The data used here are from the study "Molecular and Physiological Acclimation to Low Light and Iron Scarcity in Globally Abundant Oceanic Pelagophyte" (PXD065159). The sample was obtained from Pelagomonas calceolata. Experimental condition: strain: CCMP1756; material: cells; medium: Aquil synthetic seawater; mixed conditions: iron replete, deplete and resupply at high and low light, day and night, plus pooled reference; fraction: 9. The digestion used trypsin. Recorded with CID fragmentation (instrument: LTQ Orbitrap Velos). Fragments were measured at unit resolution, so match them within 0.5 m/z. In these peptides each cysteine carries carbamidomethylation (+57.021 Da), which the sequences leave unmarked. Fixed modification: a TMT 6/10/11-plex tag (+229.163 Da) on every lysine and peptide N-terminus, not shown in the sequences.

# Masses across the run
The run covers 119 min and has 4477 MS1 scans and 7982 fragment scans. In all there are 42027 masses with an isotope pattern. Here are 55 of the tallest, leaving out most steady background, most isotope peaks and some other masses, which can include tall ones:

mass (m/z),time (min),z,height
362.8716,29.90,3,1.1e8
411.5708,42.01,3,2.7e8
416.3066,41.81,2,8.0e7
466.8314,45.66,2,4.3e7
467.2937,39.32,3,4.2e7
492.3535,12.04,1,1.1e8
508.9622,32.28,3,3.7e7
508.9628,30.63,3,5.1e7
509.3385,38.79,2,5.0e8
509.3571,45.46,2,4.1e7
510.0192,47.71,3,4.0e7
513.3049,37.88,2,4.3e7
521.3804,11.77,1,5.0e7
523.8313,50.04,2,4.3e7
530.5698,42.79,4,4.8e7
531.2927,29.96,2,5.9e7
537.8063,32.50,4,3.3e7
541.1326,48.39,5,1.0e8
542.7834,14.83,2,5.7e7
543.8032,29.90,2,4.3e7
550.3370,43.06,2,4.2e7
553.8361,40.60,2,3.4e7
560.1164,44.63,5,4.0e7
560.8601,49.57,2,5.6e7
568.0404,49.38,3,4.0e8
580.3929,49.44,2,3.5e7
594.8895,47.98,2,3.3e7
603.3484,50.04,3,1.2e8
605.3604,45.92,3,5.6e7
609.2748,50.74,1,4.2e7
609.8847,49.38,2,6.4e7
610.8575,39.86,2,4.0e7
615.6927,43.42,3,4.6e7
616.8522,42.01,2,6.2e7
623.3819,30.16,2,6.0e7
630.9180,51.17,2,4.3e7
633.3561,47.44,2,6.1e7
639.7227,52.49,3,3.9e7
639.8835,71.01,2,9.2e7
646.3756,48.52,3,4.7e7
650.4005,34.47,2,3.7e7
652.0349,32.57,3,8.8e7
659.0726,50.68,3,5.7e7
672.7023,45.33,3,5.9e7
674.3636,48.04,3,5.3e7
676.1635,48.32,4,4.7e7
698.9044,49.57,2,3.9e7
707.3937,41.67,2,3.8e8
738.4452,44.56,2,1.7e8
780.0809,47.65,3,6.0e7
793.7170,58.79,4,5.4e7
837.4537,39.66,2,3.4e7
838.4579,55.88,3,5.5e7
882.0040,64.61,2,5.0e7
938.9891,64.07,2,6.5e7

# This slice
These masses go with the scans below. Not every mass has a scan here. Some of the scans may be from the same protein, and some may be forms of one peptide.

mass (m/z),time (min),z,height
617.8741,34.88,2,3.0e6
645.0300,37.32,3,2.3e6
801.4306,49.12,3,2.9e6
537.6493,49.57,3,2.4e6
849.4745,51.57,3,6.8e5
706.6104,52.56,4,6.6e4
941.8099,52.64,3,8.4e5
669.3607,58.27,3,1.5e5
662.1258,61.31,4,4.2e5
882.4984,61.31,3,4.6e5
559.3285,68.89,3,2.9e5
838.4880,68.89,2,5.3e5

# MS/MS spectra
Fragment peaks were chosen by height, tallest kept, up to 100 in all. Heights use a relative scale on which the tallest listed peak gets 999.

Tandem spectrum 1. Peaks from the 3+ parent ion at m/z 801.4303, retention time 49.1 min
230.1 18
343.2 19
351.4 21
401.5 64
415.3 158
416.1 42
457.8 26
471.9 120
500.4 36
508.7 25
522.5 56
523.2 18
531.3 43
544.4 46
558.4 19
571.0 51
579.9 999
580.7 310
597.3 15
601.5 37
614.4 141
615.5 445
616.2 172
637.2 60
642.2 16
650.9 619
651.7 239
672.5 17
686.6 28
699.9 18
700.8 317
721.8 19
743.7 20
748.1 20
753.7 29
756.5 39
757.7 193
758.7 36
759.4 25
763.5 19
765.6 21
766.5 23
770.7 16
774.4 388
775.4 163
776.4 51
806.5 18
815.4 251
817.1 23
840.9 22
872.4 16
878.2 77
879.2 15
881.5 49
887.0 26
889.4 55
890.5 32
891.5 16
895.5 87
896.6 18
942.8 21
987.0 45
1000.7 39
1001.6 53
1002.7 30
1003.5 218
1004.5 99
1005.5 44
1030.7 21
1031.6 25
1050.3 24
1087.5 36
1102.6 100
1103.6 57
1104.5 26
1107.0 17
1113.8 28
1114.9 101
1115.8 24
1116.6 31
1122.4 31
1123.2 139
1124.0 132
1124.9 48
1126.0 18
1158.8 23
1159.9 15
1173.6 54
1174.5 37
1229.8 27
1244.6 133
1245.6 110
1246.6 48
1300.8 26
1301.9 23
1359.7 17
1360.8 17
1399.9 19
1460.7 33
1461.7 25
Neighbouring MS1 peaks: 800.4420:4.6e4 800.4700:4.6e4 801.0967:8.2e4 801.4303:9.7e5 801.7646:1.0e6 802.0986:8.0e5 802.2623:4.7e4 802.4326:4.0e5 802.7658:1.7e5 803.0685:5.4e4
Proposed peptide: LKEITDAAVNDCPNVER (high, 99%)
Protein: Acetyl-coenzyme A synthetase (PCAL00307_LOCUS9557, A0A7S4E786)
What each peak is: 415.3 [b3(2+)]; 471.9 [b4(2+)]; 522.5 [b5(2+)]; 579.9 [b6(2+)]; 614.4 [y5]; 615.5 [b7(2+)]; 650.9 [b8(2+)]; 700.8 [b9(2+)]; 756.5 [y6-18]; 757.7 [b10(2+)]; 774.4 [y6]; 775.4 [y6 M+1]; 815.4 [b11(2+)]; 889.4 [y7]; 890.5 [y7 M+1]; 942.8 [b4]; 1000.7 [b14(2+)]; 1003.5 [y8]; 1004.5 [y8 M+1]; 1030.7 [y16(2+)]; 1050.3 [b15(2+)]; 1102.6 [y9]; 1103.6 [y9 M+1]; 1114.9 [b16(2+)]; 1158.8 [b6]; 1159.9 [b6 M+1]; 1173.6 [y10]; 1174.5 [y10 M+1]; 1229.8 [b7]; 1244.6 [y11]; 1245.6 [y11 M+1]; 1300.8 [b8]; 1301.9 [b8 M+1]; 1359.7 [y12]; 1360.8 [y12 M+1]; 1399.9 [b9]; 1460.7 [y13]; 1461.7 [y13 M+1]

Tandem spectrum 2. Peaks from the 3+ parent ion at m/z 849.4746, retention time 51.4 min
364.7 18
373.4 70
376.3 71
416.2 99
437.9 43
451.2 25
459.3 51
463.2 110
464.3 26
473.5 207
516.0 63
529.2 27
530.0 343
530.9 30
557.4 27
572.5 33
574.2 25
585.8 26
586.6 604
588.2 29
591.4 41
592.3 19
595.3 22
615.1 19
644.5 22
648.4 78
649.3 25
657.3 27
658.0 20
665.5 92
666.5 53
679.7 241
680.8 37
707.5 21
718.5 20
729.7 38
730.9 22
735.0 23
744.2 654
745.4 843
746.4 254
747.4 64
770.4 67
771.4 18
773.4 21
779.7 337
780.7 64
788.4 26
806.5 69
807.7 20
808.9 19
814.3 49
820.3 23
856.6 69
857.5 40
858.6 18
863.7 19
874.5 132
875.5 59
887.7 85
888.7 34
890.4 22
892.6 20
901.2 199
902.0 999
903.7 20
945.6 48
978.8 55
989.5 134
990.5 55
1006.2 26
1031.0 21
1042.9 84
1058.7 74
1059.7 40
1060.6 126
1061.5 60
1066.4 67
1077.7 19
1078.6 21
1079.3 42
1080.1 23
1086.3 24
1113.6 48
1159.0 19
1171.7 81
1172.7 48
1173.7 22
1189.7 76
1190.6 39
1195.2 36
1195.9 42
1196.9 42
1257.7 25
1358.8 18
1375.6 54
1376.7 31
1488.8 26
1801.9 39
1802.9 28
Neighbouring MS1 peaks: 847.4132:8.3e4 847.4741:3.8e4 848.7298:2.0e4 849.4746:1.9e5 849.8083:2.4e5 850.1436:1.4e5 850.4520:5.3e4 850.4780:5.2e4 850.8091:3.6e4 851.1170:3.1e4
Proposed peptide: ADKTAILWEADEPGQSK (high, 99%)
Protein: Acetyl-coenzyme A synthetase (PCAL00307_LOCUS9557, A0A7S4E786)
What each peak is: 376.3 [y1]; 416.2 [b2]; 463.2 [y2]; 464.3 [y2 M+1]; 473.5 [b5(2+)]; 530.0 [b6(2+)]; 586.6 [b7(2+)]; 591.4 [y3]; 592.3 [y3 M+1]; 595.3 [y9(2+)]; 648.4 [y4]; 649.3 [y4 M+1]; 679.7 [b8(2+)]; 744.2 [b9(2+)]; 745.4 [y5]; 746.4 [y5 M+1]; 779.7 [b10(2+)]; 874.5 [y6 or b4]; 887.7 [y14(2+)]; 901.2 [b12(2+)]; 945.6 [b5]; 989.5 [y7]; 990.5 [y7 M+1]; 1042.9 [b15(2+)]; 1058.7 [b6]; 1059.7 [b6 M+1]; 1060.6 [y8]; 1061.5 [y8 M+1]; 1171.7 [b7]; 1172.7 [b7 M+1]; 1189.7 [y9]; 1190.6 [y9 M+1]; 1375.6 [y10]; 1376.7 [y10 M+1]; 1488.8 [y11]; 1801.9 [b12]; 1802.9 [b12 M+1]

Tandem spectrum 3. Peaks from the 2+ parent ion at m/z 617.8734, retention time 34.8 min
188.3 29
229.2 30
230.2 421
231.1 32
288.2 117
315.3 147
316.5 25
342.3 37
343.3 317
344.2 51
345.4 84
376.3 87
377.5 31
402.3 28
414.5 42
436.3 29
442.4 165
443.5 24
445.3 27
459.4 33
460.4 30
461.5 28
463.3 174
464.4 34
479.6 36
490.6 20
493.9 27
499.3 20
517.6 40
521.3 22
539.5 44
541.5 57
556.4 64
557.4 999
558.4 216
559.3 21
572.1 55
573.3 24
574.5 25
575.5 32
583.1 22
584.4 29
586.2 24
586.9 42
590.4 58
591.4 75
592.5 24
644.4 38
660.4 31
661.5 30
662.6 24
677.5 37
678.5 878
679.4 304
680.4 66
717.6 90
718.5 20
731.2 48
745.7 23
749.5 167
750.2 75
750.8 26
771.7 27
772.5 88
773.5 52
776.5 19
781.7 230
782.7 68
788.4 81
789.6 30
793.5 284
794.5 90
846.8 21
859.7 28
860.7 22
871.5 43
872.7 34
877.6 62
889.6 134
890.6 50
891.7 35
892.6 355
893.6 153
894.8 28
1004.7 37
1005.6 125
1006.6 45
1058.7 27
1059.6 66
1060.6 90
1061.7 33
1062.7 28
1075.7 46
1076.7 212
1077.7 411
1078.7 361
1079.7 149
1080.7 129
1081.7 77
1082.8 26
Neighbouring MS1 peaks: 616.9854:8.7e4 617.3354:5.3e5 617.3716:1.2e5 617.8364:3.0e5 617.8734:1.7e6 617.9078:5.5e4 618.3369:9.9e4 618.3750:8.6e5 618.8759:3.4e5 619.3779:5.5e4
Proposed peptide: IVDSQSK (high, 99%)
Protein: Acetyl-coenzyme A synthetase (PCAL00307_LOCUS9557, A0A7S4E786)
What each peak is: 315.3 [a1]; 343.3 [b1]; 376.3 [y1]; 377.5 [y1 M+1]; 414.5 [a2]; 442.4 [b2]; 443.5 [b2 M+1]; 445.3 [y2-18]; 463.3 [y2]; 464.4 [y2 M+1]; 539.5 [b3-18]; 557.4 [b3]; 558.4 [b3 M+1]; 591.4 [y3]; 592.5 [y3 M+1]; 644.4 [b4]; 660.4 [y4-18]; 678.5 [y4]; 679.4 [y4 M+1]; 772.5 [b5]; 773.5 [b5 M+1]; 776.5 [y5-17]; 793.5 [y5]; 794.5 [y5 M+1]; 892.6 [y6]; 893.6 [y6 M+1]

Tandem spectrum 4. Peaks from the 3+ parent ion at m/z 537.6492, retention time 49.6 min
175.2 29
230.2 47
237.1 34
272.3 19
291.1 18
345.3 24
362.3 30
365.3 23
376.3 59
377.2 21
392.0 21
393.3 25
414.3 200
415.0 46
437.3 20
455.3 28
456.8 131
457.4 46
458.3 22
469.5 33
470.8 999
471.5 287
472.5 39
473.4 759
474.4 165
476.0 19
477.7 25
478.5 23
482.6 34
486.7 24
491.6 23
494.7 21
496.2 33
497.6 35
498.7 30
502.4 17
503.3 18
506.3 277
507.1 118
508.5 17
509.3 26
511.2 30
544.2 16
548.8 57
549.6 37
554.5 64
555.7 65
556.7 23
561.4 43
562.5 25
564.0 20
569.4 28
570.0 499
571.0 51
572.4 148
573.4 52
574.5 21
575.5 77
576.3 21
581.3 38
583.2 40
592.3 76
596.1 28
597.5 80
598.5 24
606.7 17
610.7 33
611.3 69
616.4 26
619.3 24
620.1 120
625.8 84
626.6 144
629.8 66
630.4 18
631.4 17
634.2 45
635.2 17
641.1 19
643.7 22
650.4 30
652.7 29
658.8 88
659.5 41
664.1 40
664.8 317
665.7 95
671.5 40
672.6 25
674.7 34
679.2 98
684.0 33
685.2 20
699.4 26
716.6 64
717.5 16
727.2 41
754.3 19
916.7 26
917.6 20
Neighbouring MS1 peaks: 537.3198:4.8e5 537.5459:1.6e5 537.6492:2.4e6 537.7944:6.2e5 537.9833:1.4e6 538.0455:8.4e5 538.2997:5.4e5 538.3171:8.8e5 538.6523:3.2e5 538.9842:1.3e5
Proposed peptide: DVHMDLVVPK (medium, 80%) or something unlisted (very low, 20%)
Protein: Acetyl-coenzyme A synthetase (PCAL00307_LOCUS9557, A0A7S4E786), if the peptide is right
What each peak is: 345.3 [b1]; 376.3 [y1]; 377.2 [y1 M+1]; 414.3 [b5(2+)]; 470.8 [b6(2+)]; 473.4 [y2]; 474.4 [y2 M+1]; 570.0 [b8(2+)]; 572.4 [y3]; 573.4 [y3 M+1]; 581.3 [b3]; 671.5 [y4]

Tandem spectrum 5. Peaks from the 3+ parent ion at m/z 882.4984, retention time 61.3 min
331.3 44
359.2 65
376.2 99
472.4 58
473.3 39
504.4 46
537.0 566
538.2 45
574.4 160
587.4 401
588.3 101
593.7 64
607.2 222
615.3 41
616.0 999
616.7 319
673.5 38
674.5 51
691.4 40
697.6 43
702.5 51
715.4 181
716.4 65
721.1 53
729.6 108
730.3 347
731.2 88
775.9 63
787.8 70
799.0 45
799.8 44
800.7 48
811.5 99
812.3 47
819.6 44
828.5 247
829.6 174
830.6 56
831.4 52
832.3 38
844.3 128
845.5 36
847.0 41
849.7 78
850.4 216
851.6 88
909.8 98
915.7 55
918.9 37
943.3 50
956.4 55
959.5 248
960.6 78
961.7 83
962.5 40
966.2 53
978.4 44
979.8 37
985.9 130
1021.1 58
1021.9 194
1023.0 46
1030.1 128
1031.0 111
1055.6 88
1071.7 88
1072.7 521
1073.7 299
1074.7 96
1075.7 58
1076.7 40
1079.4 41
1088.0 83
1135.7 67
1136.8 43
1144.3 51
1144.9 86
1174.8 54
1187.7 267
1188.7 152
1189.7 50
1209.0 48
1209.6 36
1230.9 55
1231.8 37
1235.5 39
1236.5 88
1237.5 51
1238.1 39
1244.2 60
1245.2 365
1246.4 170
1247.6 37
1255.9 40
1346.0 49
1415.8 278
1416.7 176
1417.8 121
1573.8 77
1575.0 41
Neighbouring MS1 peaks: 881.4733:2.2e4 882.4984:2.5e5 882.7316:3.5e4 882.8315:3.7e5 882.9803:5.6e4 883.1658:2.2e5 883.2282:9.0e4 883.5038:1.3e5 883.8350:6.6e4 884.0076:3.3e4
Proposed peptide: EIDQLMIDLDGTPNKQK (high, 99%)
Protein: phosphopyruvate hydratase (PCAL00307_LOCUS10991, A0A7S4E7G4)
What each peak is: 331.3 [a1]; 359.2 [b1]; 376.2 [y1]; 472.4 [b2]; 504.4 [y2]; 537.0 [y5(2+) or b7(2+)]; 587.4 [b3]; 588.3 [b3 M+1]; 616.0 [y7(2+)]; 673.5 [y8(2+)]; 715.4 [b4]; 716.4 [b4 M+1]; 730.3 [y9(2+)]; 811.5 [b5-17]; 828.5 [b5]; 844.3 [y11(2+)]; 909.8 [y12(2+)]; 959.5 [b6]; 960.6 [b6 M+1]; 966.2 [y13(2+)]; 1030.1 [y14(2+)]; 1055.6 [b7-17]; 1071.7 [b15(2+)]; 1072.7 [y5]; 1073.7 [y5 M+1]; 1088.0 [y15(2+)]; 1144.3 [y16(2+)]; 1187.7 [b8]; 1188.7 [b8 M+1]; 1230.9 [y7]; 1231.8 [y7 M+1]; 1415.8 [b10]; 1416.7 [b10 M+1]; 1573.8 [b12]; 1575.0 [b12 M+1]

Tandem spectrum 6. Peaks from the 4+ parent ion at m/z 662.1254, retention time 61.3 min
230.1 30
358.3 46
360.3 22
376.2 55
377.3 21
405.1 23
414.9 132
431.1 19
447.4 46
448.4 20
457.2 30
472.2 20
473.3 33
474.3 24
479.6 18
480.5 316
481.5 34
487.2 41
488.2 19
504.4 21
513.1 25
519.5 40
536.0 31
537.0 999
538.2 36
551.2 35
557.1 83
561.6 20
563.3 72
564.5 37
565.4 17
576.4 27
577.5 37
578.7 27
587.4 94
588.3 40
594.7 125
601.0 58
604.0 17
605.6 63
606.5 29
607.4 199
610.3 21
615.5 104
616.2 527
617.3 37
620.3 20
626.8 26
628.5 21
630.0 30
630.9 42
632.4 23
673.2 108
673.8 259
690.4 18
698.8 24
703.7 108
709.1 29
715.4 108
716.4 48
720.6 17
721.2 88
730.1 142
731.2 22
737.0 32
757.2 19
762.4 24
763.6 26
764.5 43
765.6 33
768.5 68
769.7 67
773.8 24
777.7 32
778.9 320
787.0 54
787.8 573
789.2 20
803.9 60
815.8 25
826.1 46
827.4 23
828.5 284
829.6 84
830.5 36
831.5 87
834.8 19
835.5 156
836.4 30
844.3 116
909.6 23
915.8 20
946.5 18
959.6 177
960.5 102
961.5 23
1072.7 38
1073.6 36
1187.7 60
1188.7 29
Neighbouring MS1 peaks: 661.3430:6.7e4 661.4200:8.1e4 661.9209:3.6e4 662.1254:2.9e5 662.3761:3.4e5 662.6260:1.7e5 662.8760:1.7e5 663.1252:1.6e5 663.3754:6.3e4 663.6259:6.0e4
Same neutral mass as scan 5, in a different charge state and at about the same time. Recurring here: scan 5's b8, y1, y2, y7(2+), y8(2+), y9(2+), y11(2+) and y12(2+).
Proposed peptide: EIDQLMIDLDGTPNKQK (high, 99%)
Protein: phosphopyruvate hydratase (PCAL00307_LOCUS10991, A0A7S4E7G4)
What each peak is: 376.2 [y1]; 414.9 [b5(2+)]; 472.2 [b2]; 480.5 [b6(2+)]; 504.4 [y2]; 537.0 [y5(2+) or b7(2+)]; 587.4 [b3]; 588.3 [b3 M+1]; 594.7 [b8(2+)]; 616.2 [y7(2+)]; 673.8 [y8(2+)]; 715.4 [b4]; 716.4 [b4 M+1]; 721.2 [y9-18(2+)]; 730.1 [y9(2+)]; 787.8 [y10(2+) or b12(2+)]; 828.5 [b5]; 829.6 [b5 M+1]; 844.3 [y11(2+)]; 909.6 [y12(2+)]; 959.6 [b6]; 960.5 [b6 M+1]; 1187.7 [b8]; 1188.7 [b8 M+1]

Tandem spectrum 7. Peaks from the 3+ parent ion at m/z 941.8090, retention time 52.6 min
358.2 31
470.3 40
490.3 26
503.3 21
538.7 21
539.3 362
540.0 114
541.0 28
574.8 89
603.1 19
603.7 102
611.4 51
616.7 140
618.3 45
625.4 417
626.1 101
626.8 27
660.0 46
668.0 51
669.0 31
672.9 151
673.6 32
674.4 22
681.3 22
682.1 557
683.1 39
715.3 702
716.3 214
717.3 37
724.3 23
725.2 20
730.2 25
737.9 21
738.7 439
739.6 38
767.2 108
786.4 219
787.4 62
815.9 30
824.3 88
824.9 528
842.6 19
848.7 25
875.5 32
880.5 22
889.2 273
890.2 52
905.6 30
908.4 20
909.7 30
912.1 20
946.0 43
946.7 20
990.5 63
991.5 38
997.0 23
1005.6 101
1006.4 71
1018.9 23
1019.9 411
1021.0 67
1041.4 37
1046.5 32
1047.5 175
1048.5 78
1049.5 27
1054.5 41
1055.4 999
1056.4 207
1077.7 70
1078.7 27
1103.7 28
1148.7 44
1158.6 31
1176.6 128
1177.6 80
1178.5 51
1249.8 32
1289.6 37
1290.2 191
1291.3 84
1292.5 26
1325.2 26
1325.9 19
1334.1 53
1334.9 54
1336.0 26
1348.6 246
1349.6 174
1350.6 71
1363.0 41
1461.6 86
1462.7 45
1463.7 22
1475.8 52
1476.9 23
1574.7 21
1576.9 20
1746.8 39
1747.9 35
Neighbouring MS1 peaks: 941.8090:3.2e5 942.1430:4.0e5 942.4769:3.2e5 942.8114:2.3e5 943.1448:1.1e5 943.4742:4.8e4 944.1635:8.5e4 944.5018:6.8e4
Proposed peptide: NKFGGDATLIGDEGGFAPPCDAR (high, 99%)
Protein: phosphopyruvate hydratase (PCAL00307_LOCUS10991, A0A7S4E7G4)
What each peak is: 358.2 [y6(2+)]; 503.3 [y4-18]; 539.3 [b6(2+)]; 574.8 [b7(2+)]; 618.3 [y5]; 625.4 [b8(2+)]; 672.9 [b9-18(2+)]; 673.6 [a2]; 682.1 [b9(2+)]; 715.3 [y6]; 716.3 [y6 M+1]; 738.7 [b10(2+)]; 767.2 [b11(2+)]; 786.4 [y7]; 787.4 [y7 M+1]; 824.9 [b12(2+)]; 889.2 [b13(2+)]; 905.6 [b4]; 946.0 [b15(2+)]; 990.5 [y9]; 991.5 [y9 M+1]; 1019.9 [b16(2+)]; 1047.5 [y10]; 1048.5 [y10 M+1]; 1055.4 [b17(2+)]; 1077.7 [b6]; 1078.7 [b6 M+1]; 1103.7 [b18(2+)]; 1148.7 [b7]; 1158.6 [y11-18]; 1176.6 [y11]; 1177.6 [y11 M+1]; 1249.8 [b8]; 1289.6 [b21(2+)]; 1325.2 [b22(2+)]; 1348.6 [y13]; 1349.6 [y13 M+1]; 1461.6 [y14]; 1462.7 [y14 M+1]; 1475.8 [b10]; 1476.9 [b10 M+1]; 1574.7 [y15]; 1746.8 [y17]; 1747.9 [y17 M+1]

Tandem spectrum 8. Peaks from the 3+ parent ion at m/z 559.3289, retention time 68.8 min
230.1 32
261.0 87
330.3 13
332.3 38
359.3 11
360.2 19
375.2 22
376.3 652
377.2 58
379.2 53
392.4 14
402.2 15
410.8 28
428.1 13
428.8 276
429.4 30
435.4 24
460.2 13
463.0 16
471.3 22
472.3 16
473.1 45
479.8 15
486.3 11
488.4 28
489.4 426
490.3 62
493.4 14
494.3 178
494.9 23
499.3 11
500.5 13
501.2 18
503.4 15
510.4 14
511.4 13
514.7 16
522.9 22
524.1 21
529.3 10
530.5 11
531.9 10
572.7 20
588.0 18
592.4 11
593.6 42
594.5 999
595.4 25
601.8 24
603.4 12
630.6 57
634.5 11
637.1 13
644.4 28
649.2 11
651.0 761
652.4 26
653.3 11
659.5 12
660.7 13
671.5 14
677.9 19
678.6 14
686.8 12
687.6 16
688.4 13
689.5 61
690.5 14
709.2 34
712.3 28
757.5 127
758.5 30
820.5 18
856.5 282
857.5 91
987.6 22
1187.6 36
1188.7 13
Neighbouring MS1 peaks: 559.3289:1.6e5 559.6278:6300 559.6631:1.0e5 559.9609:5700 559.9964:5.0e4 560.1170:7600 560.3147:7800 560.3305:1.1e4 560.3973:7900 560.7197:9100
Proposed peptide: EGVELVMEAIK (high, 99%)
Protein: phosphopyruvate hydratase (PCAL00307_LOCUS10991, A0A7S4E7G4)
What each peak is: 376.3 [y1]; 377.2 [y1 M+1]; 379.2 [b5(2+)]; 410.8 [y5(2+)]; 428.8 [b6(2+)]; 471.3 [y2-18]; 489.4 [y2]; 490.3 [y2 M+1]; 494.3 [b7(2+)]; 594.5 [b9(2+)]; 644.4 [b4]; 651.0 [b10(2+)]; 689.5 [y4]; 690.5 [y4 M+1]; 757.5 [b5]; 758.5 [b5 M+1]; 856.5 [b6]; 857.5 [b6 M+1]; 987.6 [b7]; 1187.6 [b9]; 1188.7 [b9 M+1]

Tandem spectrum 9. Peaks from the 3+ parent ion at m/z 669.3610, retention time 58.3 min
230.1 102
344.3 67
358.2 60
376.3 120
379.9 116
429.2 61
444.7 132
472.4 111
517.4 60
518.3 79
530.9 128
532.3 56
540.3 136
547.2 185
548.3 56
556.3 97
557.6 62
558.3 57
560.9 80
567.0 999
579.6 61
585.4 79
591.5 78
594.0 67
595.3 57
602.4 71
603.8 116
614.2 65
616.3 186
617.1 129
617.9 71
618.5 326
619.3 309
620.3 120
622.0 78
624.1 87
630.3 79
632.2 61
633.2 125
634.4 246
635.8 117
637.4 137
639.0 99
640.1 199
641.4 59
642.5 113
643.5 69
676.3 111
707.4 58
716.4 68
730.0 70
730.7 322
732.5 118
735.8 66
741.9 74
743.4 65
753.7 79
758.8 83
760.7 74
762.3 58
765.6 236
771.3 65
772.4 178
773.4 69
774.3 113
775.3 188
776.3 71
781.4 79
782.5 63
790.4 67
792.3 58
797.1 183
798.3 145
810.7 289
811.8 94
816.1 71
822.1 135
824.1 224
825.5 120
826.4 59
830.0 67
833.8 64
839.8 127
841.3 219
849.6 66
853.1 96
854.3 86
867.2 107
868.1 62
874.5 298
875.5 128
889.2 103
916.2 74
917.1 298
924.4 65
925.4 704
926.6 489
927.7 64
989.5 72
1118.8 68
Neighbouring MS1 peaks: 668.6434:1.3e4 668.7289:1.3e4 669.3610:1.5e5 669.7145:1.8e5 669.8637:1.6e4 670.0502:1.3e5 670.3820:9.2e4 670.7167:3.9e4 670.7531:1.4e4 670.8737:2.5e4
Proposed peptide: GANFIREDVVECLVR (high, 99%)
Protein: IPT/TIG domain-containing protein (PCAL00307_LOCUS14667, A0A7S4E9T8)
What each peak is: 358.2 [b2]; 444.7 [b6(2+)]; 472.4 [b3]; 547.2 [y4]; 548.3 [y4 M+1]; 567.0 [b8(2+)]; 616.3 [b9(2+)]; 676.3 [y5]; 730.7 [b11(2+)]; 732.5 [b5]; 775.3 [y6]; 776.3 [y6 M+1]; 810.7 [b12(2+)]; 867.2 [b13(2+)]; 874.5 [y7]; 875.5 [y7 M+1]; 989.5 [y8]

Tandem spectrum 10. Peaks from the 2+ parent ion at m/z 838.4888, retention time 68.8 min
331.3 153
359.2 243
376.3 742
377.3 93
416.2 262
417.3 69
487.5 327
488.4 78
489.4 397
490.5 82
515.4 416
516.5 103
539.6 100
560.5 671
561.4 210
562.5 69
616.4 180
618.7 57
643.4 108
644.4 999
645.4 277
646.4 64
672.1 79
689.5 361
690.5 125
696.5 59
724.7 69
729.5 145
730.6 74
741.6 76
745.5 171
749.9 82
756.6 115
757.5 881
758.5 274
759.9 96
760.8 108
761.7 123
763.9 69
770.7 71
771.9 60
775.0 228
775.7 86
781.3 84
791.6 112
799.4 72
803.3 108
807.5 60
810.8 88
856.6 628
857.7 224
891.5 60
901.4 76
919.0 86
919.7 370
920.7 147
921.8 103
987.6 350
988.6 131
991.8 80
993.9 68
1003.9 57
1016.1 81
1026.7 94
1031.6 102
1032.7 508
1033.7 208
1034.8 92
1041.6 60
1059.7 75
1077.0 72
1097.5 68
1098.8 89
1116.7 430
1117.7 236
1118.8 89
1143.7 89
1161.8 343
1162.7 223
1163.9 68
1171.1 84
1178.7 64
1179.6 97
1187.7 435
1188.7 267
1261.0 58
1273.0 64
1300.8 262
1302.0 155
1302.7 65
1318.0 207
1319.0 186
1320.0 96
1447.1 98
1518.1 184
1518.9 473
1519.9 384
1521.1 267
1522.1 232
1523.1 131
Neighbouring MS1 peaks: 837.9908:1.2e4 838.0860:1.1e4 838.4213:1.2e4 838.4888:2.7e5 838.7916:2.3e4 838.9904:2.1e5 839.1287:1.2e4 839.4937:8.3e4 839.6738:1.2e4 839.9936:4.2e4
The same neutral mass as scan 8, at another charge and at about the same time. Shared peaks include scan 8's b4, b5, b6, b7, b9, y1, y2 and y4.
Proposed peptide: EGVELVMEAIK (high, 99%)
Protein: phosphopyruvate hydratase (PCAL00307_LOCUS10991, A0A7S4E7G4)
What each peak is: 331.3 [a1]; 359.2 [b1]; 376.3 [y1]; 377.3 [y1 M+1]; 416.2 [b2]; 417.3 [b2 M+1]; 489.4 [y2]; 490.5 [y2 M+1]; 515.4 [b3]; 516.5 [b3 M+1]; 560.5 [y3]; 561.4 [y3 M+1]; 616.4 [a4]; 644.4 [b4]; 645.4 [b4 M+1]; 689.5 [y4]; 690.5 [y4 M+1]; 729.5 [a5]; 757.5 [b5]; 758.5 [b5 M+1]; 856.6 [b6]; 857.7 [b6 M+1]; 919.7 [y6]; 920.7 [y6 M+1]; 987.6 [b7]; 988.6 [b7 M+1]; 1032.7 [y7]; 1033.7 [y7 M+1]; 1116.7 [b8]; 1117.7 [b8 M+1]; 1143.7 [y8-18]; 1161.8 [y8]; 1162.7 [y8 M+1]; 1187.7 [b9]; 1188.7 [b9 M+1]; 1300.8 [b10]; 1302.0 [b10 M+1]

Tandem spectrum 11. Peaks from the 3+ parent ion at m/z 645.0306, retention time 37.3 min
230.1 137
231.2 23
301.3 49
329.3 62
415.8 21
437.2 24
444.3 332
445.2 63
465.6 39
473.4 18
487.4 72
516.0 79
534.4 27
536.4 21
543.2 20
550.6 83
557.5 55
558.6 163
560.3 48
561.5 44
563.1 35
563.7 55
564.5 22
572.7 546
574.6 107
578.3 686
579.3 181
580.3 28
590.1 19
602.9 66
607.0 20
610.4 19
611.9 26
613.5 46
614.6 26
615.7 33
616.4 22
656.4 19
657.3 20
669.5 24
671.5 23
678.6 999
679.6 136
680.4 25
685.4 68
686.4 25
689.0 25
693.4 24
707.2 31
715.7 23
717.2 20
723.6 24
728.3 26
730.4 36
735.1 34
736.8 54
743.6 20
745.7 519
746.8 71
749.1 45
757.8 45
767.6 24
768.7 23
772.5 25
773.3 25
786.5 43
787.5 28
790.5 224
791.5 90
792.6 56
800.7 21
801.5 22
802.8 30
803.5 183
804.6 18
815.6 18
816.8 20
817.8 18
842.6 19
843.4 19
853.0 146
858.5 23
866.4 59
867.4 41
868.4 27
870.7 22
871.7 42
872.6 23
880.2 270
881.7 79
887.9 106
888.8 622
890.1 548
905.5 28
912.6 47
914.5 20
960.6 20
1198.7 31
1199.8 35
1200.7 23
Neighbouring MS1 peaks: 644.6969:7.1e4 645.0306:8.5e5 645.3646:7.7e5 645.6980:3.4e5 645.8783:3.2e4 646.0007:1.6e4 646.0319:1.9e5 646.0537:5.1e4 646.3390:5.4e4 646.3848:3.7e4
Proposed peptide: VDLQTKPDGTSTGR (high, 99%)
Protein: RRM domain-containing protein (PCAL00307_LOCUS7485, A0A7S3ZRZ5)
What each peak is: 301.3 [a1]; 329.3 [b1]; 444.3 [b2]; 445.2 [b2 M+1]; 557.5 [b3]; 572.7 [b6(2+)]; 574.6 [y9(2+)]; 578.3 [y6]; 579.3 [y6 M+1]; 678.6 [b8(2+)]; 685.4 [b4]; 686.4 [b4 M+1]; 689.0 [y11(2+)]; 693.4 [y7]; 745.7 [y12(2+)]; 786.5 [b5]; 787.5 [b5 M+1]; 790.5 [y8]; 791.5 [y8 M+1]; 880.2 [b13(2+)]

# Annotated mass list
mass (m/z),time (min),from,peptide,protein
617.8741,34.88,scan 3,IVDSQSK,Acetyl-coenzyme A synthetase (A0A7S4E786)
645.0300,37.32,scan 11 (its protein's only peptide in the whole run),VDLQTKPDGTSTGR,RRM domain-containing protein (A0A7S3ZRZ5) (rests on one peptide)
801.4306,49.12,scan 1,LKEITDAAVNDCPNVER,Acetyl-coenzyme A synthetase (A0A7S4E786)
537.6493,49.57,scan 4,DVHMDLVVPK (uncertain),"Acetyl-coenzyme A synthetase (A0A7S4E786), if the peptide is right"
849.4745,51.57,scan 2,ADKTAILWEADEPGQSK,Acetyl-coenzyme A synthetase (A0A7S4E786)
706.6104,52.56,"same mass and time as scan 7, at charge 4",NKFGGDATLIGDEGGFAPPCDAR,phosphopyruvate hydratase (A0A7S4E7G4)
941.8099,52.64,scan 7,NKFGGDATLIGDEGGFAPPCDAR,phosphopyruvate hydratase (A0A7S4E7G4)
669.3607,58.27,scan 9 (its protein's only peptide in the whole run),GANFIREDVVECLVR,IPT/TIG domain-containing protein (A0A7S4E9T8) (rests on one peptide)
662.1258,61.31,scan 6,EIDQLMIDLDGTPNKQK,phosphopyruvate hydratase (A0A7S4E7G4)
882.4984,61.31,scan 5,EIDQLMIDLDGTPNKQK,phosphopyruvate hydratase (A0A7S4E7G4)
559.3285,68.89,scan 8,EGVELVMEAIK,phosphopyruvate hydratase (A0A7S4E7G4)
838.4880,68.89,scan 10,EGVELVMEAIK,phosphopyruvate hydratase (A0A7S4E7G4)

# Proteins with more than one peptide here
- Scans 1, 2 and 3: 3 peptides of Acetyl-coenzyme A synthetase (PCAL00307_LOCUS9557, A0A7S4E786). These scans cover residues 91-107, 176-182 and 199-215 of its 656 residues. Scan 4 may belong here too.
- Scans 5, 6, 7, 8 and 10: 3 peptides of phosphopyruvate hydratase (PCAL00307_LOCUS10991, A0A7S4E7G4). These scans cover residues 121-137 and 232-265 of its 477 residues.